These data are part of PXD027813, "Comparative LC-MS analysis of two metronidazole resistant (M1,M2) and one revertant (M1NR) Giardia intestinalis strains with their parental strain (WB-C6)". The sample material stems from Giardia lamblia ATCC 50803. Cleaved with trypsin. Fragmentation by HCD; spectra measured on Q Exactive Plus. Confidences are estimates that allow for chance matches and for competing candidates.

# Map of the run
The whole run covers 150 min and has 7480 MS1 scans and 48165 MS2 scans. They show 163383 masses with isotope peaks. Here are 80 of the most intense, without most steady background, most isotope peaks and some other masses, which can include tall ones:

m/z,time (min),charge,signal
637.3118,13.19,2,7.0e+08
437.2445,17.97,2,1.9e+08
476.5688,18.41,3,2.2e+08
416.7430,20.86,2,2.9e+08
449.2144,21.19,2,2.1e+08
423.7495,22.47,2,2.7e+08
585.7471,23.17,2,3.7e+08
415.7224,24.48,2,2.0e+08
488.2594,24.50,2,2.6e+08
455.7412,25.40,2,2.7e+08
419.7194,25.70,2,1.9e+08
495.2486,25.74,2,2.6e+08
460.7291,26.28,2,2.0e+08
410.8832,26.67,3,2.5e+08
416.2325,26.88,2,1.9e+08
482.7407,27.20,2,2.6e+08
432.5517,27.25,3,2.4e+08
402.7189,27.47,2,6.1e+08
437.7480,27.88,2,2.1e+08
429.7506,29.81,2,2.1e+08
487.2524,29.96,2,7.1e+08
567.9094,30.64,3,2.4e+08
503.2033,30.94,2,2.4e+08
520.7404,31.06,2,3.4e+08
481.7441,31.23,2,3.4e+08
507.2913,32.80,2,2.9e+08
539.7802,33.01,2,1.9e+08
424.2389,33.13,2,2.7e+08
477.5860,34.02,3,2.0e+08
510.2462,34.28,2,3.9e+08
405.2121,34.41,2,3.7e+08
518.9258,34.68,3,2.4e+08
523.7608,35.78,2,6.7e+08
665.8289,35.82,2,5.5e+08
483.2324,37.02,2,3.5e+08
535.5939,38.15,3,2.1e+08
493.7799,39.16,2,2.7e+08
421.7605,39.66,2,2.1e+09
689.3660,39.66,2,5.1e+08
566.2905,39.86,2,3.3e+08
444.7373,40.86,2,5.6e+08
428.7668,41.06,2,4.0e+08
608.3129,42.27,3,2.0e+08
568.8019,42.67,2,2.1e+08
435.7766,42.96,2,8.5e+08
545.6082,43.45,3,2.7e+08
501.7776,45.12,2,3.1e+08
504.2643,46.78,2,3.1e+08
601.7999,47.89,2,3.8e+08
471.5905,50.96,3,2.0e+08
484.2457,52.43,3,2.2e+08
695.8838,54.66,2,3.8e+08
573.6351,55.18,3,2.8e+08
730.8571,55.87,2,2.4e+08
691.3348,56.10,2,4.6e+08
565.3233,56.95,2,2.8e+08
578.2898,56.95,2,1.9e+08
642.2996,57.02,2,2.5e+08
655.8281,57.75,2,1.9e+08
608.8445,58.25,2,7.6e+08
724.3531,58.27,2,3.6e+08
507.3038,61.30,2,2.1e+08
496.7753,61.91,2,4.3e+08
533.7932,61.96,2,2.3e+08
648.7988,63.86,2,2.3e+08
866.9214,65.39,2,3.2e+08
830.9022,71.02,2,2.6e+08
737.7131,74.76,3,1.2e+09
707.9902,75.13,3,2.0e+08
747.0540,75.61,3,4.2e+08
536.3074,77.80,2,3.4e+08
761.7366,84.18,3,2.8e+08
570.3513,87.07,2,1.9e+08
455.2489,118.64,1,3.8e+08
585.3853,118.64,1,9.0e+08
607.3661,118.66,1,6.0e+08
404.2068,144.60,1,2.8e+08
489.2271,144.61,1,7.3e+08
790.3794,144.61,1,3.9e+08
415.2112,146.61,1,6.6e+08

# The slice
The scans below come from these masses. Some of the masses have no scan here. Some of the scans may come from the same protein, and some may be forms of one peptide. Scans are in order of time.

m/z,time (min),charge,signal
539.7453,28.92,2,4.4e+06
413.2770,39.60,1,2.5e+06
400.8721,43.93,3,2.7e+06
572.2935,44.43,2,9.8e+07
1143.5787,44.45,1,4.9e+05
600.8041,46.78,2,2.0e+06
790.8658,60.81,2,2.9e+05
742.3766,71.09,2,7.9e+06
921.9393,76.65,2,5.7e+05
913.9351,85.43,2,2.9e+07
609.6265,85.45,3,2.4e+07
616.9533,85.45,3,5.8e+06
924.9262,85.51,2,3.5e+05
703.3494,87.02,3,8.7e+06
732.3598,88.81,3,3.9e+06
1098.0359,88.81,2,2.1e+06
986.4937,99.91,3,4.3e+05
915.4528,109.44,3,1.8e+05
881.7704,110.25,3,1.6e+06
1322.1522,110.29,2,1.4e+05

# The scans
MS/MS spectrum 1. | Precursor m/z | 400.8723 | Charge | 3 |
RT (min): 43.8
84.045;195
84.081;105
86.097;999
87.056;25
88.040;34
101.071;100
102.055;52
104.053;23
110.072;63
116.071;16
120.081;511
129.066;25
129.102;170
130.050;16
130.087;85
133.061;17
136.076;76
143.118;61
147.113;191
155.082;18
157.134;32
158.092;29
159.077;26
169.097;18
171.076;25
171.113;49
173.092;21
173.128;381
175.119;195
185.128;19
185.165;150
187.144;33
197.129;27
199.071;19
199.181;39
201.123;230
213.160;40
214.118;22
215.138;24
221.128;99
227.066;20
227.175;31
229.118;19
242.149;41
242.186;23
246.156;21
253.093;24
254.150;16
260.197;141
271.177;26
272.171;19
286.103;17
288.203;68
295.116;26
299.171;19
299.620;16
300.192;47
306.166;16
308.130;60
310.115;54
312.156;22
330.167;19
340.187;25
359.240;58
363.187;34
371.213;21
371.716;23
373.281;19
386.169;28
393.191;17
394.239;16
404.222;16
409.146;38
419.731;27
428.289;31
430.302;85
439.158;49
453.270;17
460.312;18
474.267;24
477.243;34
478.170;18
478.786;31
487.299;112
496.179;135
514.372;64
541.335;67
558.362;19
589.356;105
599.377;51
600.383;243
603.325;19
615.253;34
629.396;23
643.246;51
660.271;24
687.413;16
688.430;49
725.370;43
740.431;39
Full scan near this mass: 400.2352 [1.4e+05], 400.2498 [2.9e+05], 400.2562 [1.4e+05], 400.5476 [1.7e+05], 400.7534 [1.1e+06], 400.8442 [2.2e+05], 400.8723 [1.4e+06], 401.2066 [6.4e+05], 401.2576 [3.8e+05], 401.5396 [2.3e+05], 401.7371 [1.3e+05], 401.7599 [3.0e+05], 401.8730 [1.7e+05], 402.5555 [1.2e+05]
Best candidate: DH[Carbamidomethyl]EGFQAVLK
Estimated confidence: 30%
Alternatives: [Carbamidomethyl]-DHEGFQAVLK 30%; D[Carbamidomethyl]HEGFQAVLK 10%; something else 30%
Same sequence; the site is what is uncertain.
Peak labels (best match): imm E-H2O at 84.045 | imm K-NH3 at 84.081 | imm L/I at 86.097 | a1 at 88.040 | imm Q at 101.071 | imm E at 102.055 | imm H at 110.072 | imm F at 120.081 | y1-H2O at 129.102 | y1-NH3 at 130.087 | y1 at 147.113 | y2-H2O at 242.186 | y2 at 260.197 | internal QAV at 299.171 | b2 at 310.115 | y4 at 430.302 | b3 at 439.158 | b4-H2O at 478.170 | b4 at 496.179 | y5-NH3 at 541.335 | y5 at 558.362 | a5 at 615.253 | b5 at 643.246

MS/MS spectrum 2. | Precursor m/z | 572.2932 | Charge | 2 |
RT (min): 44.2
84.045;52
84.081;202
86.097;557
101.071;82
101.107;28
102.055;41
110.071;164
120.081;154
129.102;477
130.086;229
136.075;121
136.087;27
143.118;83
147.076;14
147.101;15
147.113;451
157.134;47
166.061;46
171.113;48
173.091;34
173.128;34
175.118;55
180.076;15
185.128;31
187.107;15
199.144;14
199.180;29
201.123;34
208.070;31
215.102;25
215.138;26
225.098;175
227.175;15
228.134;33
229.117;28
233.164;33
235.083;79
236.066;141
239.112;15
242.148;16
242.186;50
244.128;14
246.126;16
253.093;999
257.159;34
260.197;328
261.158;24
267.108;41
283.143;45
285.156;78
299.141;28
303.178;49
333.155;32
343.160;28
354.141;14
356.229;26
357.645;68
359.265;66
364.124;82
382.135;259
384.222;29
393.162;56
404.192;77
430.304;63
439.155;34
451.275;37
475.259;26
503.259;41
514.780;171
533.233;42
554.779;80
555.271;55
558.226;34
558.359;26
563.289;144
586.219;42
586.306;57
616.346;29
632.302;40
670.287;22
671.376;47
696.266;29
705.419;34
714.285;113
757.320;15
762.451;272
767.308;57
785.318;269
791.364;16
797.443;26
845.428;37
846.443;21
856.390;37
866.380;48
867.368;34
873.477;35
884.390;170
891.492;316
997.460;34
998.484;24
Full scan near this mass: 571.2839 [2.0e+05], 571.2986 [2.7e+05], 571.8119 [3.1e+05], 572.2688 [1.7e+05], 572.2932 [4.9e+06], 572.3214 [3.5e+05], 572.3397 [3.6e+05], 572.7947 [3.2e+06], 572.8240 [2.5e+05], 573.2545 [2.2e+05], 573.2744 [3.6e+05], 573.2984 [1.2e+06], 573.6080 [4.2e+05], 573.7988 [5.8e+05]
Best candidate: DHEGFQAVLK
Estimated confidence: 99%
Alternatives: nothing close
Peak labels: imm E-H2O at 84.045 | imm K-NH3 at 84.081 | imm L/I at 86.097 | imm Q at 101.071 | imm K at 101.107 | imm E at 102.055 | imm H at 110.071 | imm F at 120.081 | y1-H2O at 129.102 | y1-NH3 at 130.086 | internal AV-CO at 143.118 | y1 at 147.113 | internal AV at 171.113 | a2 at 225.098 | b2-H2O at 235.083 | internal HE-CO at 239.112 | y2-H2O at 242.186 | b2 at 253.093 | y2 at 260.197 | internal HE at 267.108 | internal GFQ at 333.155 | a3 at 354.141 | b6++ at 357.645 | y3 at 359.265 | b3-H2O at 364.124 | b3 at 382.135 | b7++ at 393.162 | internal GFQA at 404.192 | y4 at 430.304 | b4 at 439.155 | y9++ at 514.780 | y5 at 558.359 | precursor-H2O++ at 563.289 | b5 at 586.219 | b6-H2O at 696.266 | y6 at 705.419 | b6 at 714.285 | a7 at 757.320 | y7 at 762.451 | b7-H2O at 767.308 | b7 at 785.318 | a8 at 856.390 | b8-H2O at 866.380 | b8-NH3 at 867.368 | y8-H2O at 873.477 | b8 at 884.390 | y8 at 891.492

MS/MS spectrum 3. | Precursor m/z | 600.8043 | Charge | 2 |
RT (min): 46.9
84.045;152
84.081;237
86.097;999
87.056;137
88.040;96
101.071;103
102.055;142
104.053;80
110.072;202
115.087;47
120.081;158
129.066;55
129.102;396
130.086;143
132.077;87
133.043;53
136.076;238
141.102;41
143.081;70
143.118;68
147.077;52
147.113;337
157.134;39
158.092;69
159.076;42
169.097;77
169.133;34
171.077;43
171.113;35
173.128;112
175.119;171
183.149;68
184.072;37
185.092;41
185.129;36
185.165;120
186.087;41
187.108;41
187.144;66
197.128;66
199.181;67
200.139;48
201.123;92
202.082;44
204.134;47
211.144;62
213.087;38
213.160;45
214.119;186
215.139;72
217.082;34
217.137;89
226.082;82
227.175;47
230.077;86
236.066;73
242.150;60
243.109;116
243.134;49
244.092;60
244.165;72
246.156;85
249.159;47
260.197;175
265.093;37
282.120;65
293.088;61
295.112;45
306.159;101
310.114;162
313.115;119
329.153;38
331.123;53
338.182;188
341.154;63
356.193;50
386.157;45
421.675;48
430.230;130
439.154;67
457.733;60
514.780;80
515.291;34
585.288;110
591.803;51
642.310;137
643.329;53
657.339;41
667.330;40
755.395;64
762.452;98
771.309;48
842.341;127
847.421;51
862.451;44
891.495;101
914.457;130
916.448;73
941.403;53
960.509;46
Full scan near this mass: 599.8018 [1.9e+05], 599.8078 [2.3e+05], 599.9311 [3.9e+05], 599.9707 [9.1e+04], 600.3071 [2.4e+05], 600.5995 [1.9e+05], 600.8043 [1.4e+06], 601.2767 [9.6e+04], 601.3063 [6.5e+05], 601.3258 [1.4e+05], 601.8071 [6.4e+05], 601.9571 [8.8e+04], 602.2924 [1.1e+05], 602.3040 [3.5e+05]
Against scan 2, this peptide measures about 57.02 Da heavier. Shared peaks include scan 2's y1, y2, y7, y8 and y9++. Moved by the same mass, divided by the ion's charge: scan 2's b2 to 310.114, b3 to 439.154, b6 to 771.309, b6++ to 386.157, b7 to 842.341.
Best candidate: D[Carbamidomethyl]HEGFQAVLK
Estimated confidence: 50%
Alternatives: [Carbamidomethyl]-DHEGFQAVLK 20%; DH[Carbamidomethyl]EGFQAVLK 15%
Same sequence; the site is what is uncertain.
Peak labels (best match): imm E-H2O at 84.045 | imm K-NH3 at 84.081 | imm L/I at 86.097 | imm Q at 101.071 | imm E at 102.055 | imm H at 110.072 | imm F at 120.081 | y1-H2O at 129.102 | y1-NH3 at 130.086 | y1 at 147.113 | y2 at 260.197 | a2 at 282.120 | b2 at 310.114 | b6++ at 386.157 | b7++ at 421.675 | b3 at 439.154 | y9++ at 514.780 | precursor-H2O++ at 591.803 | y7 at 762.452 | b6 at 771.309 | b7 at 842.341 | y8 at 891.495 | b8 at 941.403

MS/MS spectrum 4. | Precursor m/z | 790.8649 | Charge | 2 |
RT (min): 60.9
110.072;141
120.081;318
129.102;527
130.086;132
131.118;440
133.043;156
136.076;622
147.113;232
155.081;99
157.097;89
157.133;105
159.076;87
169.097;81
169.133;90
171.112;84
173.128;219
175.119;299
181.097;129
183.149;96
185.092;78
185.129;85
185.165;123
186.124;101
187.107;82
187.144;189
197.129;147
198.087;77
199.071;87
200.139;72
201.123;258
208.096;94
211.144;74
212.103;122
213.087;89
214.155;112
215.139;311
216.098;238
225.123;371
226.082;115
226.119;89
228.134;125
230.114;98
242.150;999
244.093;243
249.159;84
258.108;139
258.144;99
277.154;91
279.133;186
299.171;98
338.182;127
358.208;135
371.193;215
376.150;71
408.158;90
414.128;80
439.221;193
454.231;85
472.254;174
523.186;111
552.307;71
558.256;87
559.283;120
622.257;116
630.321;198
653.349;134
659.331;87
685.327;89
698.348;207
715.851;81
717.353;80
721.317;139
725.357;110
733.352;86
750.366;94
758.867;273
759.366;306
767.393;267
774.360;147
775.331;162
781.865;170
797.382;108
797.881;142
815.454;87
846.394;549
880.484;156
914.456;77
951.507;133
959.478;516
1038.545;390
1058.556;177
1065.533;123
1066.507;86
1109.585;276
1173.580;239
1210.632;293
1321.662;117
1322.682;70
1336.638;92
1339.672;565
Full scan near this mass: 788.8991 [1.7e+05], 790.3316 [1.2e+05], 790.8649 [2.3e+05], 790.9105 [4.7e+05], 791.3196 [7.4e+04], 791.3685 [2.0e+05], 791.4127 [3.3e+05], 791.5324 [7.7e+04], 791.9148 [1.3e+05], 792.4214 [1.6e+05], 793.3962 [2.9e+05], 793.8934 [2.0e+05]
Best candidate: M[Oxidation]PYDVLSEASPAER
Estimated confidence: 99%
Alternatives: nothing close
Peak labels: imm Y at 136.076 | y1 at 175.119 | b2-CH4SO at 181.097 | internal PYD at 376.150 | b3 at 408.158 | y4 at 472.254 | b4 at 523.186 | b5-CH4SO at 558.256 | y5 at 559.283 | b5 at 622.257 | y6 at 630.321 | y13++ at 717.353 | precursor-CH4SO++ at 758.867 | y7 at 759.366 | precursor-H2O++ at 781.865 | y8 at 846.394 | y9 at 959.478 | y10 at 1058.556 | y11 at 1173.580 | y12 at 1336.638

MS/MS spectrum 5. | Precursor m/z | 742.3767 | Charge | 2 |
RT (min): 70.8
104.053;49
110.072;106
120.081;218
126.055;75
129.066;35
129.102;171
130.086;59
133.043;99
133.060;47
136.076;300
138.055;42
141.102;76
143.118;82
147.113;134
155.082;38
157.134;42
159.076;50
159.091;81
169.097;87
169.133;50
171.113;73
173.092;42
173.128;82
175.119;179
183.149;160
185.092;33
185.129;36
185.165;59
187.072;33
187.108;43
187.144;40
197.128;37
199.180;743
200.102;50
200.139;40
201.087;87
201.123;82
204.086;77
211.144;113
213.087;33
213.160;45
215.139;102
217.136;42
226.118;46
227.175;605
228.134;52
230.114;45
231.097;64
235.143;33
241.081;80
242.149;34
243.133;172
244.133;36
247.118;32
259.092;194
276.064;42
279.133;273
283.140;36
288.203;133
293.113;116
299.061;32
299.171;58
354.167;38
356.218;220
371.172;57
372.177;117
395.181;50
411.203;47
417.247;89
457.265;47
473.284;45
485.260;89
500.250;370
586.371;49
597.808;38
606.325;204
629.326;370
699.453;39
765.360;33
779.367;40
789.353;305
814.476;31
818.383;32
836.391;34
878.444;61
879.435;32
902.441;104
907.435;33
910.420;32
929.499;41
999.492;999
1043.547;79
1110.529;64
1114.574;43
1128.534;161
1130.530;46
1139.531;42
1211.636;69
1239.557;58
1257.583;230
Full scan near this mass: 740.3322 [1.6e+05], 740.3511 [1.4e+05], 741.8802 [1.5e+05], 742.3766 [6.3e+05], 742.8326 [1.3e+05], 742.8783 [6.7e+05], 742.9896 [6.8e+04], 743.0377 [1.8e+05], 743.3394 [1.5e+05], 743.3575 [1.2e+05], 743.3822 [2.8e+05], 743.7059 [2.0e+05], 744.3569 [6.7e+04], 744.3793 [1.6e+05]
Best candidate: LLEEPIC[Carbamidomethyl]PDELR
Estimated confidence: 99%
Alternatives: nothing close
Peak labels: imm C(cam) at 133.043 | y1 at 175.119 | internal PI-CO at 183.149 | internal PD-CO at 185.092 | a2 at 199.180 | internal PI at 211.144 | internal PD at 213.087 | internal LE-CO at 215.139 | b2 at 227.175 | internal EE-CO at 231.097 | internal EE-H2O at 241.081 | internal LE at 243.133 | internal EE at 259.092 | y2 at 288.203 | internal LEE-H2O at 354.167 | b3 at 356.218 | internal PIC[Carbamidomethyl] at 371.172 | internal LEE at 372.177 | y6++ at 395.181 | y3 at 417.247 | a4 at 457.265 | b4 at 485.260 | y8++ at 500.250 | y5 at 629.326 | y6 at 789.353 | y7 at 902.441 | y8 at 999.492 | y9-H2O at 1110.529 | y9 at 1128.534 | y10-H2O at 1239.557 | y10 at 1257.583

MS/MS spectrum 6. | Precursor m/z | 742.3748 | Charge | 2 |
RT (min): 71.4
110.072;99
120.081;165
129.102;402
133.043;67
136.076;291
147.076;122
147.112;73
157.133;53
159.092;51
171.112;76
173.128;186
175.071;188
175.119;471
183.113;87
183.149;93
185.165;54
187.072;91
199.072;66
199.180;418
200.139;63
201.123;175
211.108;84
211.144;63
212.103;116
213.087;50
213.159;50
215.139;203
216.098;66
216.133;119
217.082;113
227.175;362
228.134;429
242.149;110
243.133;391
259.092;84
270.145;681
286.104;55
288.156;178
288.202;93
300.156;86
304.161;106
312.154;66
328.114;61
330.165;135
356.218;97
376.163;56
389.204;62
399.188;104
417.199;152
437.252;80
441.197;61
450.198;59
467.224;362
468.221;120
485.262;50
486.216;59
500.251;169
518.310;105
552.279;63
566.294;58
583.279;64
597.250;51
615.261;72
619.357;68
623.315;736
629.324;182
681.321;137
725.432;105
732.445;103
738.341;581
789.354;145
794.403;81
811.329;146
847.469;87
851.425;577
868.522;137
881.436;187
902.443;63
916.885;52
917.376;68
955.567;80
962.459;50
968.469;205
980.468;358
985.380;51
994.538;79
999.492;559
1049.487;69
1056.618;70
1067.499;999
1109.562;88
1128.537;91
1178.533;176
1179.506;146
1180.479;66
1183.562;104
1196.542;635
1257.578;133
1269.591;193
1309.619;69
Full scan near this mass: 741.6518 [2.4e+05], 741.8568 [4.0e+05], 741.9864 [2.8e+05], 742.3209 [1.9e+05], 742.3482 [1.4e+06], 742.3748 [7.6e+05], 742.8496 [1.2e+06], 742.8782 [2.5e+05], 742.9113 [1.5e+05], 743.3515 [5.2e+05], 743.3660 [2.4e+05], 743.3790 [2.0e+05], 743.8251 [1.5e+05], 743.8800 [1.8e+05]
The same precursor as scan 5. Recurring here: scan 5's y2, y5, y6, y7, y8, y8++, y9 and y10.
Best candidate: LLEEPIC[Carbamidomethyl]PDELR
Estimated confidence: 99%
Alternatives: nothing close
Peak labels: imm C(cam) at 133.043 | y1 at 175.119 | a2 at 199.180 | b2 at 227.175 | y2 at 288.202 | b3 at 356.218 | b4 at 485.262 | y8++ at 500.251 | y5 at 629.324 | y6 at 789.354 | y7 at 902.443 | y8 at 999.492 | b9-H2O at 1049.487 | b9 at 1067.499 | y9 at 1128.537 | b10-H2O at 1178.533 | b10 at 1196.542 | y10 at 1257.578

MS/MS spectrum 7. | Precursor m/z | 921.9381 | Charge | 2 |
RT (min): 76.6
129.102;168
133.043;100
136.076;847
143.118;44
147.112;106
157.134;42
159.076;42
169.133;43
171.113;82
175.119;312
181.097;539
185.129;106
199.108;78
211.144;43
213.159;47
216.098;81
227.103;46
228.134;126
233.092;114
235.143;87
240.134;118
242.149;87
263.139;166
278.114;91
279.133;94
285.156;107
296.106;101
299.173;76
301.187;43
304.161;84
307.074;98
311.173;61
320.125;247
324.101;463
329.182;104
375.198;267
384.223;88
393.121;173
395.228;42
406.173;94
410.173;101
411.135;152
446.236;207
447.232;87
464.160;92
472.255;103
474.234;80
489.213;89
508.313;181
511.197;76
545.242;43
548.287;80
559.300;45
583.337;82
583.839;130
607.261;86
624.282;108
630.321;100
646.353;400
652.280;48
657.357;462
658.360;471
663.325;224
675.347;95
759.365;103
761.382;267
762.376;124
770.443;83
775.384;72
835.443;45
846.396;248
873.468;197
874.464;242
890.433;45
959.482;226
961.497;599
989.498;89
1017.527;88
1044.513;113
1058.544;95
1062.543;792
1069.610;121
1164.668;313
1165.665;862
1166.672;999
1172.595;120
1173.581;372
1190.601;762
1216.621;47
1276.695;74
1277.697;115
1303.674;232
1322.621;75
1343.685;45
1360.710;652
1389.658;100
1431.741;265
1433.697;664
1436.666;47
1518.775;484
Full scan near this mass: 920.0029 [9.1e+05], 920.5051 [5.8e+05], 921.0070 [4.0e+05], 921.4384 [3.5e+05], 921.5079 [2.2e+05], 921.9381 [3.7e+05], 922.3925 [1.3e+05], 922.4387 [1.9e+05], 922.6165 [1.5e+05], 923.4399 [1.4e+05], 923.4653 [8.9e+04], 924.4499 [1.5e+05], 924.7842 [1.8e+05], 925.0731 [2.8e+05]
Against scan 4, this peptide measures about 262.15 Da heavier. The peaks in common include that scan's y1, y4, y6, y7, y8, y9, y10 and y11.
Best candidate: VYM[Oxidation]PYDVLSEASPAER
Estimated confidence: 90%
Alternatives: nothing close
Peak labels: imm Y at 136.076 | y1 at 175.119 | a2 at 235.143 | b2 at 263.139 | y2 at 304.161 | y3 at 375.198 | b3 at 410.173 | y4 at 472.255 | b4-H2O at 489.213 | y6 at 630.321 | b5-H2O at 652.280 | y7 at 759.365 | y8 at 846.396 | y9 at 959.482 | y10 at 1058.544 | y11 at 1173.581 | y13 at 1433.697
Likely also present: YC[Carbamidomethyl]SAGLQTSLDSLAAER [z=2] - b2 at 324.101 | b3 at 411.135 | y4 at 446.236 | y6 at 646.353 | y7 at 761.382 | y8 at 874.464 | y9 at 961.497 | y10 at 1062.543 | y11 at 1190.601 | y13 at 1360.710 | y14 at 1431.741 | y15 at 1518.775

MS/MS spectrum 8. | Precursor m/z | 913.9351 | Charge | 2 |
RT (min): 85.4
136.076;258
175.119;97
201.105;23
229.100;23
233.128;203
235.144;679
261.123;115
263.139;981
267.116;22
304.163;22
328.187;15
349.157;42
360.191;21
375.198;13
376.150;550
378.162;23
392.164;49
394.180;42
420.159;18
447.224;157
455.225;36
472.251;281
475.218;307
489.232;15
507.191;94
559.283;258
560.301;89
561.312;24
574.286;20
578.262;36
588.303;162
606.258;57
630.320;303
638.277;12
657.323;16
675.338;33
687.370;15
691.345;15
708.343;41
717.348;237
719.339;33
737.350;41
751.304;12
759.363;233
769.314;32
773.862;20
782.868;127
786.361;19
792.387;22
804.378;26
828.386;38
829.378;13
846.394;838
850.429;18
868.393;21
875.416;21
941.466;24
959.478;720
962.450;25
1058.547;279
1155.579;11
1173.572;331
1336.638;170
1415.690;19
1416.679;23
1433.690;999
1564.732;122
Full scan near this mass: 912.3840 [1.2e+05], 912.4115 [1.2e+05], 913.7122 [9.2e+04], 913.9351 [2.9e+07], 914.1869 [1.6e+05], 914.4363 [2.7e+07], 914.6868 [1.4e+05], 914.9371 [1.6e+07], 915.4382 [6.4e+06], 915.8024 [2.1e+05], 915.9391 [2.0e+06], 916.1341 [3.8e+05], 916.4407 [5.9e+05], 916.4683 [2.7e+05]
Relative to scan 7, this peptide measures about 16.01 Da lighter. Recurring here: that scan's y4, y6, y7, y8, y9, y10, y11 and y13.
Best candidate: VYMPYDVLSEASPAER
Estimated confidence: 99%
Alternatives: nothing close
Peak labels: imm Y at 136.076 | y1 at 175.119 | internal MP-CO at 201.105 | internal MP at 229.100 | internal PY-CO at 233.128 | a2 at 235.144 | internal PY at 261.123 | b2 at 263.139 | y2 at 304.163 | internal DVL at 328.187 | y3 at 375.198 | internal PYD at 376.150 | internal YMP at 392.164 | b3 at 394.180 | y4-NH3 at 455.225 | y4 at 472.251 | internal PYDV at 475.218 | internal MPYD at 507.191 | y5 at 559.283 | internal PYDVL at 588.303 | y6 at 630.320 | internal PYDVLS at 675.338 | y13-H2O++ at 708.343 | y13++ at 717.348 | b6-H2O at 751.304 | y7 at 759.363 | y14-H2O++ at 773.862 | y14++ at 782.868 | y8-H2O at 828.386 | y8 at 846.394 | b7 at 868.393 | y9-H2O at 941.466 | y9 at 959.478 | y10 at 1058.547 | y11 at 1173.572 | y12 at 1336.638 | y13-H2O at 1415.690 | y13 at 1433.690 | y14 at 1564.732

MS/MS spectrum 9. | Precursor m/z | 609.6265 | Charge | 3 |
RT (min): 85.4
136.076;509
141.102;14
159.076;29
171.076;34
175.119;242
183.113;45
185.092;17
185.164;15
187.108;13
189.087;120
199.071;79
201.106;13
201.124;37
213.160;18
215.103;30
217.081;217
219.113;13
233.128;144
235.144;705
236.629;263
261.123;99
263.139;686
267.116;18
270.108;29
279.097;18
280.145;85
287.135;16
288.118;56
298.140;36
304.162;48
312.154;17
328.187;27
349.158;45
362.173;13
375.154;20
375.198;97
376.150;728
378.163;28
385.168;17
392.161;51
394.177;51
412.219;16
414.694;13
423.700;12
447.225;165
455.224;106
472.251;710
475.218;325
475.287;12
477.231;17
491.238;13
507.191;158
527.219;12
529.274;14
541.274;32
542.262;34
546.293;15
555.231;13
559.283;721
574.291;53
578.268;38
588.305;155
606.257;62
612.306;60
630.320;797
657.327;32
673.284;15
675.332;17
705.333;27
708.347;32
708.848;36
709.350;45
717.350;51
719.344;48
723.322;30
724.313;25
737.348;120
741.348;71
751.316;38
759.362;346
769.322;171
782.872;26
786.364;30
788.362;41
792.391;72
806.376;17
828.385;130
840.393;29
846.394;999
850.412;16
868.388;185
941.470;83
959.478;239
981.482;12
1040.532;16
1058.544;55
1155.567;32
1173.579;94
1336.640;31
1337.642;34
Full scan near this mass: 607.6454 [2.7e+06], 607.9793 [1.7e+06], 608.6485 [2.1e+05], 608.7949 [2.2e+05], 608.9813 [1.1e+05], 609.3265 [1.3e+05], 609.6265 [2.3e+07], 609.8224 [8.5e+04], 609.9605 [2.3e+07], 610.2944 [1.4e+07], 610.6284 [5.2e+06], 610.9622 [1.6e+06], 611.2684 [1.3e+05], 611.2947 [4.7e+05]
The same neutral mass as scan 8, in a different charge state and at about the same time. Recurring here: scan 8's y7, y8, y9, y10, y11, y12, y13++ and y14++.
Best candidate: VYMPYDVLSEASPAER
Estimated confidence: 99%
Alternatives: nothing close
Peak labels: imm Y at 136.076 | internal AS at 159.076 | y1 at 175.119 | internal LS-H2O at 183.113 | internal SP at 185.092 | internal VL-CO at 185.164 | internal DV-CO at 187.108 | internal SE-CO at 189.087 | internal SE-H2O at 199.071 | internal LS at 201.124 | internal VL at 213.160 | internal DV at 215.103 | internal SE at 217.081 | internal PY-CO at 233.128 | a2 at 235.144 | y4++ at 236.629 | internal PY at 261.123 | b2 at 263.139 | internal SEA-H2O at 270.108 | internal YD at 279.097 | y5++ at 280.145 | y2-NH3 at 287.135 | internal SEA at 288.118 | internal PAE at 298.140 | y2 at 304.162 | internal DVL at 328.187 | internal SEAS at 375.154 | y3 at 375.198 | internal PYD at 376.150 | internal YDV at 378.163 | internal YMP at 392.161 | b3 at 394.177 | y8-H2O++ at 414.694 | y8++ at 423.700 | y4-NH3 at 455.224 | y4 at 472.251 | internal PYDV at 475.218 | b4 at 491.238 | internal MPYD at 507.191 | y5-H2O at 541.274 | y5-NH3 at 542.262 | internal YMPY at 555.231 | y5 at 559.283 | internal PYDVL at 588.305 | y6-H2O at 612.306 | y6 at 630.320 | internal PYDVLS at 675.332 | y13-H2O++ at 708.347 | y13-H2O++ 13C at 708.848 | y13-H2O++ 13C2 at 709.350 | y13++ at 717.350 | y7-H2O at 741.348 | b6-H2O at 751.316 | y7 at 759.362 | b6 at 769.322 | y14++ at 782.872 | y8-H2O at 828.385 | a7 at 840.393 | y8 at 846.394 | b7 at 868.388 | y9-H2O at 941.470 | y9 at 959.478 | b8 at 981.482 | y10-H2O at 1040.532 | y10 at 1058.544 | y11-H2O at 1155.567 | y11 at 1173.579 | y12 at 1336.640 | y12 13C at 1337.642

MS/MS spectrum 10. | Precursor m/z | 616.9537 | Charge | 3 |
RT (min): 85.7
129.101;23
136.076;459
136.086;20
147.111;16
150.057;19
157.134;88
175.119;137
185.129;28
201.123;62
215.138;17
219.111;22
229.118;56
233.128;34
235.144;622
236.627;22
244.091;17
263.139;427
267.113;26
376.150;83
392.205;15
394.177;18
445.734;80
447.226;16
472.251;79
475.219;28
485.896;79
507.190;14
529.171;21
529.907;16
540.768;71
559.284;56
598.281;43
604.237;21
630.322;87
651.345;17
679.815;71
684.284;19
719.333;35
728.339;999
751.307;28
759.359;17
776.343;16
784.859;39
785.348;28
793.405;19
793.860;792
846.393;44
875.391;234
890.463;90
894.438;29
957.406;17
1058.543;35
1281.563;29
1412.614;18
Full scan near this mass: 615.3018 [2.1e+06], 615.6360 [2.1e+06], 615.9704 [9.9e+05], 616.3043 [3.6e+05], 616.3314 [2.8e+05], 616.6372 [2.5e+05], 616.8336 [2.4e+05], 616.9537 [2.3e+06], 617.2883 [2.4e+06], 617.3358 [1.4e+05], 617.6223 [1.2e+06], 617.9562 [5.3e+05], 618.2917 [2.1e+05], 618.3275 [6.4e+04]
Relative to scan 9, this peptide measures about 21.98 Da heavier. Shared peaks include scan 9's y1, y4, y4++, y5, y6, y7, y8 and y10. Moved by the same mass, divided by the ion's charge: that scan's y13++ to 728.339, y14++ to 793.860.
Best candidate: VYMPYDVLSEASPAER with a sodium ion in place of a proton (+21.982 Da); the site is not settled
Estimated confidence: 90%
Alternatives: nothing close
Peak labels: imm Y at 136.076 | y1 at 175.119 | internal LS at 201.123 | a2 at 235.144 | y4++ at 236.627 | b2 at 263.139 | b3 at 394.177 | y4 at 472.251 | y13+++ at 485.896 | internal MPYD[Cation:Na] at 529.171 | y5 at 559.284 | y11++ at 598.281 | y6 at 630.322 | y12++ at 679.815 | y13-H2O++ at 719.333 | y13++ at 728.339 | y7 at 759.359 | y14-H2O++ at 784.859 | y14-NH3++ at 785.348 | y14++ at 793.860 | y8 at 846.393 | y15++ at 875.391 | y10 at 1058.543

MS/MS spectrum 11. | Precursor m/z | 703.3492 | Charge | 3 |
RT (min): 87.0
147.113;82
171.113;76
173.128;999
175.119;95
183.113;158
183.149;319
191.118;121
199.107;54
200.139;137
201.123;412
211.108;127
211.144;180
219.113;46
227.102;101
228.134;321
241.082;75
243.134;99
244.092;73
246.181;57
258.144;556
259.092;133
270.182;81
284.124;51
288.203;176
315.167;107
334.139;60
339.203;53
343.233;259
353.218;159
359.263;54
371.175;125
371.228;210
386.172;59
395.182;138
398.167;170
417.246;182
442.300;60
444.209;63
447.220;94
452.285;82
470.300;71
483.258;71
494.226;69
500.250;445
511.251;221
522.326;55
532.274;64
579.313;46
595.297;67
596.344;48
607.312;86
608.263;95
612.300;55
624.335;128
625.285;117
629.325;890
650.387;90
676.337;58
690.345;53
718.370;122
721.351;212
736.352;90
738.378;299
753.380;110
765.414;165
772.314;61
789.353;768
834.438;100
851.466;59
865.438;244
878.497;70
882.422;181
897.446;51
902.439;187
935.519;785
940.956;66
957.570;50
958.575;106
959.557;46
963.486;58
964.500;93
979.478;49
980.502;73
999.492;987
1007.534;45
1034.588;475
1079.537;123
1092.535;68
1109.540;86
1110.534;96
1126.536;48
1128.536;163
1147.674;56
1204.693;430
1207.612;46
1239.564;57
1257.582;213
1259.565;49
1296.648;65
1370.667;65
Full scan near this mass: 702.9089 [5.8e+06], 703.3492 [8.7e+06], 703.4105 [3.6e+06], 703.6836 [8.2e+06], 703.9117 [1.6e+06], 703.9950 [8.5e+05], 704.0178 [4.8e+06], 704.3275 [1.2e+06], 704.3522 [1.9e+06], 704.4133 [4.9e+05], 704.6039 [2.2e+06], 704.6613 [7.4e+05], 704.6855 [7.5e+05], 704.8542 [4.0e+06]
Compared with scan 5, the neutral mass is about 624.29 Da heavier. The peaks in common include scan 5's y5, y6, y6++, y7, y8, y8++, y9 and y10. Shifted by that mass: that scan's b2 to 851.466 (b8 here), b3 to 980.502 (b9 here), b4 to 1109.540 (b10 here).
Best candidate: LNPEGNLLEEPIC[Carbamidomethyl]PDELR
Estimated confidence: 99%
Alternatives: nothing close
Peak labels: y1 at 175.119 | internal PI-CO at 183.149 | internal PE-CO at 199.107 | a2 at 200.139 | b2-NH3 at 211.108 | internal PI at 211.144 | internal PE at 227.102 | b2 at 228.134 | internal EE-H2O at 241.082 | internal LE at 243.134 | internal EE at 259.092 | internal PEG at 284.124 | y2 at 288.203 | y5++ at 315.167 | internal PIC[Carbamidomethyl] at 371.175 | y6-H2O++ at 386.172 | y6++ at 395.182 | internal NPEG at 398.167 | y3 at 417.246 | a5 at 483.258 | b5-NH3 at 494.226 | y8++ at 500.250 | b5 at 511.251 | y4 at 532.274 | b6-NH3 at 608.263 | y5-NH3 at 612.300 | internal PEGNLL at 624.335 | y5 at 629.325 | b7-NH3 at 721.351 | b7 at 738.378 | y6 at 789.353 | b8-NH3 at 834.438 | b8 at 851.466 | y7 at 902.439 | y16++ at 940.956 | b9-NH3 at 963.486 | b9 at 980.502 | y8 at 999.492 | b10 at 1109.540 | y9-H2O at 1110.534 | y9 at 1128.536 | y10-H2O at 1239.564 | y10 at 1257.582 | y11 at 1370.667

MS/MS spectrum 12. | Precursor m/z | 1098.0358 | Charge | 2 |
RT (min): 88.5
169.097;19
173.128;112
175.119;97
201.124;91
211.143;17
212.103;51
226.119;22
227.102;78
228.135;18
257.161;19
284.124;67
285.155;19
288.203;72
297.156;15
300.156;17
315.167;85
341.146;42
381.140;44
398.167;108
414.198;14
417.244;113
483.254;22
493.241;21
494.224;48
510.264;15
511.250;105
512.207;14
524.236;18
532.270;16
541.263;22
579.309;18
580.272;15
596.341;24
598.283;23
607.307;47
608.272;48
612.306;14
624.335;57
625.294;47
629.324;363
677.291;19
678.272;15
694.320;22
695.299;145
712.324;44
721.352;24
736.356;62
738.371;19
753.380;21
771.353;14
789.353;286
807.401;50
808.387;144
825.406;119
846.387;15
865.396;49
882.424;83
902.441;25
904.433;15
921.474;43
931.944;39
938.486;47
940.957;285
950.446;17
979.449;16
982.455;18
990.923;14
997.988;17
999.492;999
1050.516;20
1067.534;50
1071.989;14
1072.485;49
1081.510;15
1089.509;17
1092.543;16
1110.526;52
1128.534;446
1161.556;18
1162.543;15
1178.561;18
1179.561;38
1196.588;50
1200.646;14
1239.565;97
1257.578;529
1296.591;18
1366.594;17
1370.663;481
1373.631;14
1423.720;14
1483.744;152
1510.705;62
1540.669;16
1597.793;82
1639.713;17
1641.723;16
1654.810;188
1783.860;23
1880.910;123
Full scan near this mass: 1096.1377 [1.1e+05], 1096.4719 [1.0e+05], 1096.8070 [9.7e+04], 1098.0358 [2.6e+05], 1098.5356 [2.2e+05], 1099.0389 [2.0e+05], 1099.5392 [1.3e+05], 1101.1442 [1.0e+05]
Relative to scan 11, the neutral mass is about 87.03 Da heavier. The peaks in common include scan 11's y5, y6, y7, y8, y9, y10, y11 and y16++. Moved by the same mass: that scan's b2 to 315.167 (b3 here), b5 to 598.283 (b6 here), b7 to 825.406 (b8 here), b8 to 938.486 (b9 here), b9 to 1067.534 (b10 here).
Best candidate: SLNPEGNLLEEPIC[Carbamidomethyl]PDELR
Estimated confidence: 99%
Alternatives: nothing close
Peak labels: a2 at 173.128 | y1 at 175.119 | b2 at 201.124 | internal PI at 211.143 | internal NP at 212.103 | internal PE at 227.102 | internal LN at 228.135 | internal PEG at 284.124 | internal GNL at 285.155 | y2 at 288.203 | b3-H2O at 297.156 | b3 at 315.167 | internal NPE at 341.146 | internal NPEG at 398.167 | internal EGNL at 414.198 | y3 at 417.244 | internal PEGNL at 511.250 | b5-NH3 at 524.236 | y4 at 532.270 | b5 at 541.263 | b6-H2O at 580.272 | b6 at 598.283 | y5-NH3 at 612.306 | internal PEGNLL at 624.335 | y5 at 629.324 | b7-H2O at 694.320 | b7-NH3 at 695.299 | b7 at 712.324 | y6-H2O at 771.353 | y6 at 789.353 | b8-H2O at 807.401 | b8-NH3 at 808.387 | b8 at 825.406 | y7 at 902.441 | b9-NH3 at 921.474 | y16-H2O++ at 931.944 | b9 at 938.486 | y16++ at 940.957 | y8-NH3 at 982.455 | y17++ at 997.988 | y8 at 999.492 | b10-NH3 at 1050.516 | b10 at 1067.534 | precursor-NH3++ at 1089.509 | y9-H2O at 1110.526 | y9 at 1128.534 | b11-H2O at 1178.561 | b11-NH3 at 1179.561 | b11 at 1196.588 | y10-H2O at 1239.565 | y10 at 1257.578 | y11 at 1370.663 | y12 at 1483.744 | y13 at 1597.793 | y14 at 1654.810 | y15 at 1783.860 | y16 at 1880.910

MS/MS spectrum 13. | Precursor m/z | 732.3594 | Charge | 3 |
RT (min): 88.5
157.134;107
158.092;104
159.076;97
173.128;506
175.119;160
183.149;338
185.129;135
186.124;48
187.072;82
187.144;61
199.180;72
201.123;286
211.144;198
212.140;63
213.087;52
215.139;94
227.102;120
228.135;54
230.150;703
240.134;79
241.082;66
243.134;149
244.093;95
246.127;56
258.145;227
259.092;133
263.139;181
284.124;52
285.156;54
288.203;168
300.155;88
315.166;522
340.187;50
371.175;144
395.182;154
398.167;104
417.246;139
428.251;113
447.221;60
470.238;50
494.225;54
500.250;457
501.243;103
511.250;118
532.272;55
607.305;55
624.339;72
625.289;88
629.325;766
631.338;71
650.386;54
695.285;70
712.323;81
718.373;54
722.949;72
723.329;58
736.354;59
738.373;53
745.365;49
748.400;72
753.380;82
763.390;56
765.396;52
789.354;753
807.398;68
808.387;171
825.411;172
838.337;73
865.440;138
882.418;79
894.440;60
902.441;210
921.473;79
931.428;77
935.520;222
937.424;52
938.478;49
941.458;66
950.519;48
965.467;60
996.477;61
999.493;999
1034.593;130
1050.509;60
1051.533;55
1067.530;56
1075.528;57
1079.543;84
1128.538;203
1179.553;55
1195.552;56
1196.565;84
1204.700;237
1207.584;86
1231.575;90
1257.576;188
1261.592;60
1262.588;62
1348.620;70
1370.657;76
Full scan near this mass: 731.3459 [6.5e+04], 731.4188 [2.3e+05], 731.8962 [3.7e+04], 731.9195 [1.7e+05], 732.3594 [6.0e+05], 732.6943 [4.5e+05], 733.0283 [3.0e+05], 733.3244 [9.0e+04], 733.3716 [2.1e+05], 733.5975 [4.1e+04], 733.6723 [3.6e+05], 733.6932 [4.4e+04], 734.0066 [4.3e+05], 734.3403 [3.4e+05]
Same neutral mass as scan 12, at another charge and at about the same time. Shared peaks include scan 12's y4, y5, y6, y7, y8, y9, y10 and y11.
Best candidate: SLNPEGNLLEEPIC[Carbamidomethyl]PDELR
Estimated confidence: 99%
Alternatives: nothing close
Peak labels: y1-NH3 at 158.092 | internal EG-CO at 159.076 | a2 at 173.128 | y1 at 175.119 | internal PI-CO at 183.149 | internal EG at 187.072 | b2 at 201.123 | internal PI at 211.144 | internal PD at 213.087 | internal LE-CO at 215.139 | internal PE at 227.102 | internal LN at 228.135 | internal EE-H2O at 241.082 | internal LE at 243.134 | internal EE at 259.092 | internal PEG at 284.124 | internal GNL at 285.156 | y2 at 288.203 | b3 at 315.166 | internal EPI at 340.187 | internal PIC[Carbamidomethyl] at 371.175 | y6++ at 395.182 | internal NPEG at 398.167 | y3 at 417.246 | y8++ at 500.250 | internal PEGNL at 511.250 | y4 at 532.272 | internal PEGNLL at 624.339 | y5 at 629.325 | b7 at 712.323 | y6 at 789.354 | b8-H2O at 807.398 | b8-NH3 at 808.387 | b8 at 825.411 | y7 at 902.441 | b9-NH3 at 921.473 | y8 at 999.493 | b10-NH3 at 1050.509 | b10 at 1067.530 | y9 at 1128.538 | b11-NH3 at 1179.553 | y10 at 1257.576 | y11 at 1370.657

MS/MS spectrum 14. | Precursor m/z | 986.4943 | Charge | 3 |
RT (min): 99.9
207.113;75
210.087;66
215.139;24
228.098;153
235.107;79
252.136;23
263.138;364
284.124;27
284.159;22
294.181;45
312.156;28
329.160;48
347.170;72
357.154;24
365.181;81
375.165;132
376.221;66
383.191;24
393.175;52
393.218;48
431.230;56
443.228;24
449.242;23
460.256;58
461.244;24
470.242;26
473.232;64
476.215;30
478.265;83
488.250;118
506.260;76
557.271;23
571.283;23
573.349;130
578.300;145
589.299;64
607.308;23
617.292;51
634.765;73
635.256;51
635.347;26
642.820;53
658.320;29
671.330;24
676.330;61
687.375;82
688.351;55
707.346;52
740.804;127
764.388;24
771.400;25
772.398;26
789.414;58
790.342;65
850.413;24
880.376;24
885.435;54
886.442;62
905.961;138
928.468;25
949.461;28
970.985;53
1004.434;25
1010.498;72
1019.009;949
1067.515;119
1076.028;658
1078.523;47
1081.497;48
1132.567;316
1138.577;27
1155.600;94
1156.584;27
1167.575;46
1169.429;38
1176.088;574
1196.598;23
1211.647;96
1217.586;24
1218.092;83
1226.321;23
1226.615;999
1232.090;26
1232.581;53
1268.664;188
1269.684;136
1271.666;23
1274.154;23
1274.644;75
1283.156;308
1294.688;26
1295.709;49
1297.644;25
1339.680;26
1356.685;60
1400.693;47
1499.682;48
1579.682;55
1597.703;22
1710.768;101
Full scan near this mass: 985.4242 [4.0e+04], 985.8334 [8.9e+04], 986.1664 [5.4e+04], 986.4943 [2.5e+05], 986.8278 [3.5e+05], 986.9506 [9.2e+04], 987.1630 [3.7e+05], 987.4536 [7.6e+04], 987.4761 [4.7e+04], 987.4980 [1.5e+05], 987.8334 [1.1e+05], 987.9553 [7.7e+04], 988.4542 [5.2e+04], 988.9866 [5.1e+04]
Best candidate: GTSFLTSLNPEGNLLEEPIC[Carbamidomethyl]PDELRR
Estimated confidence: 99%
Alternatives: nothing close
Peak labels: internal SF-CO at 207.113 | internal LT at 215.139 | b3-H2O at 228.098 | internal SF at 235.107 | internal PEG at 284.124 | a4 at 365.181 | b4-H2O at 375.165 | b4 at 393.175 | y6++ at 393.218 | internal TSFL at 449.242 | y7++ at 473.232 | a5 at 478.265 | b5-H2O at 488.250 | b5 at 506.260 | y4 at 573.349 | y9++ at 578.300 | b6-H2O at 589.299 | b6 at 607.308 | y10++ at 642.820 | b7-H2O at 676.330 | y11++ at 707.346 | b8-H2O at 789.414 | y15++ at 905.961 | y17-NH3++ at 1010.498 | y17++ at 1019.009 | y18-NH3++ at 1067.515 | y18++ at 1076.028 | y19++ at 1132.567 | y9-NH3 at 1138.577 | y9 at 1155.600 | y20-NH3++ at 1167.575 | y20++ at 1176.088 | y21-NH3++ at 1218.092 | y21++ at 1226.615 | y22-H2O++ at 1274.154 | y22-NH3++ at 1274.644 | y22++ at 1283.156 | y23++ at 1356.685

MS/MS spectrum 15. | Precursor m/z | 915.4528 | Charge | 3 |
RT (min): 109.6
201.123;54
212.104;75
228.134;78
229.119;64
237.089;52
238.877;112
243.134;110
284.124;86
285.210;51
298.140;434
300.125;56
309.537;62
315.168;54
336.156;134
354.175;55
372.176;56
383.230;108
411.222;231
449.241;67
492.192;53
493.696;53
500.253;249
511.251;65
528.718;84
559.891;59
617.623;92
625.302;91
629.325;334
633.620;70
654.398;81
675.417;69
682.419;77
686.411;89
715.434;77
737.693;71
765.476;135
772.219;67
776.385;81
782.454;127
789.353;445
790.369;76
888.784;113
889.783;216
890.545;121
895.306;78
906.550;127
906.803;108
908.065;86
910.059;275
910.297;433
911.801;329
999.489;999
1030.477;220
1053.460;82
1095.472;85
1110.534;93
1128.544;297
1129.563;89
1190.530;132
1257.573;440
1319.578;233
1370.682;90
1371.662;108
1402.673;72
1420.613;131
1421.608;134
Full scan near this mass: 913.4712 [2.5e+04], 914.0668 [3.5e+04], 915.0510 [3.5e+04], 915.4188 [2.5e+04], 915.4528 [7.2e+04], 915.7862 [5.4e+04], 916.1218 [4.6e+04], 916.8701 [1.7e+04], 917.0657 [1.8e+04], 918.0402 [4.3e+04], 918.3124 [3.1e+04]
Relative to scan 12, this peptide measures about 549.28 Da heavier. Recurring here: that scan's y5, y6, y8, y9, y10 and y11.
Best candidate: TSFLTSLNPEGNLLEEPIC[Carbamidomethyl]PDELR
Estimated confidence: 90%
Alternatives: nothing close
Peak labels: internal PEG at 284.124 | y5++ at 315.168 | b3 at 336.156 | internal LEE at 372.176 | b4 at 449.241 | y8++ at 500.253 | internal PEGNL at 511.251 | y5 at 629.325 | y6 at 789.353 | y8 at 999.489 | y9-H2O at 1110.534 | y9 at 1128.544 | b11-H2O at 1129.563 | y10 at 1257.573 | y11 at 1370.682

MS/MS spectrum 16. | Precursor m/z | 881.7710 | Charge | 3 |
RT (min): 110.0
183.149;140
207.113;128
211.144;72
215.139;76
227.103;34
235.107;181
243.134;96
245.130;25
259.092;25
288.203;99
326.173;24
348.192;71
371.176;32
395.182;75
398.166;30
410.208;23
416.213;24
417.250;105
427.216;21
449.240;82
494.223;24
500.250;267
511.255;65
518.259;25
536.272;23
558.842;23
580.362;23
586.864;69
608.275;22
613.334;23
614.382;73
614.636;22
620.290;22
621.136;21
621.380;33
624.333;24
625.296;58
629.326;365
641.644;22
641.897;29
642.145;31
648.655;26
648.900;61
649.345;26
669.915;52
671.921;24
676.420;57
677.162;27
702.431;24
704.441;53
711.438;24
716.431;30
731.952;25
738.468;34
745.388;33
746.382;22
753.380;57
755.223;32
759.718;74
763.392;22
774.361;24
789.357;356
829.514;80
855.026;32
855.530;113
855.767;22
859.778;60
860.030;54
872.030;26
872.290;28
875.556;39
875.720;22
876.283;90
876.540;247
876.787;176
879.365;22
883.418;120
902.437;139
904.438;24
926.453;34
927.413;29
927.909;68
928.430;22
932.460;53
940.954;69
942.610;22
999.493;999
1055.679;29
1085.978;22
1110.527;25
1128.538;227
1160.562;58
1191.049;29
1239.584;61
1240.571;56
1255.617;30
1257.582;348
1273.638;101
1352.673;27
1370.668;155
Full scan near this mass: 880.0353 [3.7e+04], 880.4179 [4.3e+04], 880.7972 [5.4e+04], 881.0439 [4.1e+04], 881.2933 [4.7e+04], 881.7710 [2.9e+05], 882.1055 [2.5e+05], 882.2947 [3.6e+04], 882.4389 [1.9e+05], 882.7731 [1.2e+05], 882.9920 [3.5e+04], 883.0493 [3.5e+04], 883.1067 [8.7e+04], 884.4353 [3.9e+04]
Compared with scan 15, the neutral mass is about 101.05 Da lighter. Recurring here: that scan's y5, y6, y8, y8++, y9, y10 and y11. Moved by the same mass: scan 15's b3 to 235.107 (b2 here), b4 to 348.192 (b3 here).
Best candidate: SFLTSLNPEGNLLEEPIC[Carbamidomethyl]PDELR
Estimated confidence: 99%
Alternatives: nothing close
Peak labels: internal PI-CO at 183.149 | a2 at 207.113 | internal PI at 211.144 | internal LT at 215.139 | internal PE at 227.103 | b2 at 235.107 | internal LE at 243.134 | internal EE at 259.092 | y2 at 288.203 | b3 at 348.192 | internal PIC[Carbamidomethyl] at 371.176 | y6++ at 395.182 | internal NPEG at 398.166 | internal TSLN at 416.213 | y3 at 417.250 | b4 at 449.240 | y8++ at 500.250 | internal PEGNL at 511.255 | b5-H2O at 518.259 | b5 at 536.272 | y10-H2O++ at 620.290 | internal PEGNLL at 624.333 | y5 at 629.326 | b7-H2O at 745.388 | b7-NH3 at 746.382 | b7 at 763.392 | y6 at 789.357 | y15-H2O++ at 883.418 | y7 at 902.437 | y16++ at 940.954 | y8 at 999.493 | y9-H2O at 1110.527 | y9 at 1128.538 | b11 at 1160.562 | y10-H2O at 1239.584 | b12-H2O at 1255.617 | y10 at 1257.582 | b12 at 1273.638 | y11 at 1370.668

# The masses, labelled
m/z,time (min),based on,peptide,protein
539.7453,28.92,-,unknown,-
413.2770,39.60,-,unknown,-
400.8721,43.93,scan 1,DH[Carbamidomethyl]EGFQAVLK (only a guess),"Arginine deiminase (E2RU36), if the peptide is right"
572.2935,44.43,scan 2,DHEGFQAVLK,Arginine deiminase (E2RU36)
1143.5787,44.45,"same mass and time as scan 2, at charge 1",DHEGFQAVLK,Arginine deiminase (E2RU36)
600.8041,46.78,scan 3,D[Carbamidomethyl]HEGFQAVLK (site uncertain),Arginine deiminase (E2RU36)
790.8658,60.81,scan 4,M[Oxidation]PYDVLSEASPAER,Arginine deiminase (E2RU36)
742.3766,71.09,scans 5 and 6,LLEEPIC[Carbamidomethyl]PDELR,Arginine deiminase (E2RU36)
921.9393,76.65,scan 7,VYM[Oxidation]PYDVLSEASPAER,Arginine deiminase (E2RU36)
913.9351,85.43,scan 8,VYMPYDVLSEASPAER,Arginine deiminase (E2RU36)
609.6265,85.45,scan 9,VYMPYDVLSEASPAER,Arginine deiminase (E2RU36)
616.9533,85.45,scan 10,"VYMPYDVLSEASPAER plus a sodium ion in place of a proton (+21.982 Da), site not determined",Arginine deiminase (E2RU36)
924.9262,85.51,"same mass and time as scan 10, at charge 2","VYMPYDVLSEASPAER and a sodium ion in place of a proton (+21.982 Da), position not fixed by the fragments",Arginine deiminase (E2RU36)
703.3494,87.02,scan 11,LNPEGNLLEEPIC[Carbamidomethyl]PDELR,Arginine deiminase (E2RU36)
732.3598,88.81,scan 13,SLNPEGNLLEEPIC[Carbamidomethyl]PDELR,Arginine deiminase (E2RU36)
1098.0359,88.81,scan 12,SLNPEGNLLEEPIC[Carbamidomethyl]PDELR,Arginine deiminase (E2RU36)
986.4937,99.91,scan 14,GTSFLTSLNPEGNLLEEPIC[Carbamidomethyl]PDELRR,Arginine deiminase (E2RU36)
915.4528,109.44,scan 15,TSFLTSLNPEGNLLEEPIC[Carbamidomethyl]PDELR,Arginine deiminase (E2RU36)
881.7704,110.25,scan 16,SFLTSLNPEGNLLEEPIC[Carbamidomethyl]PDELR,Arginine deiminase (E2RU36)
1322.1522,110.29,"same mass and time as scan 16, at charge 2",SFLTSLNPEGNLLEEPIC[Carbamidomethyl]PDELR,Arginine deiminase (E2RU36)

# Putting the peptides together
- Scans 2, 3, 4, 5, 6, 7, 8, 9, 10, 11, 12, 13, 14, 15 and 16: 9 peptides of Arginine deiminase (GL50803_00112103, E2RU36). These scans cover residues 33-68 and 74-89 of its 580 residues. Scan 1 may belong here too.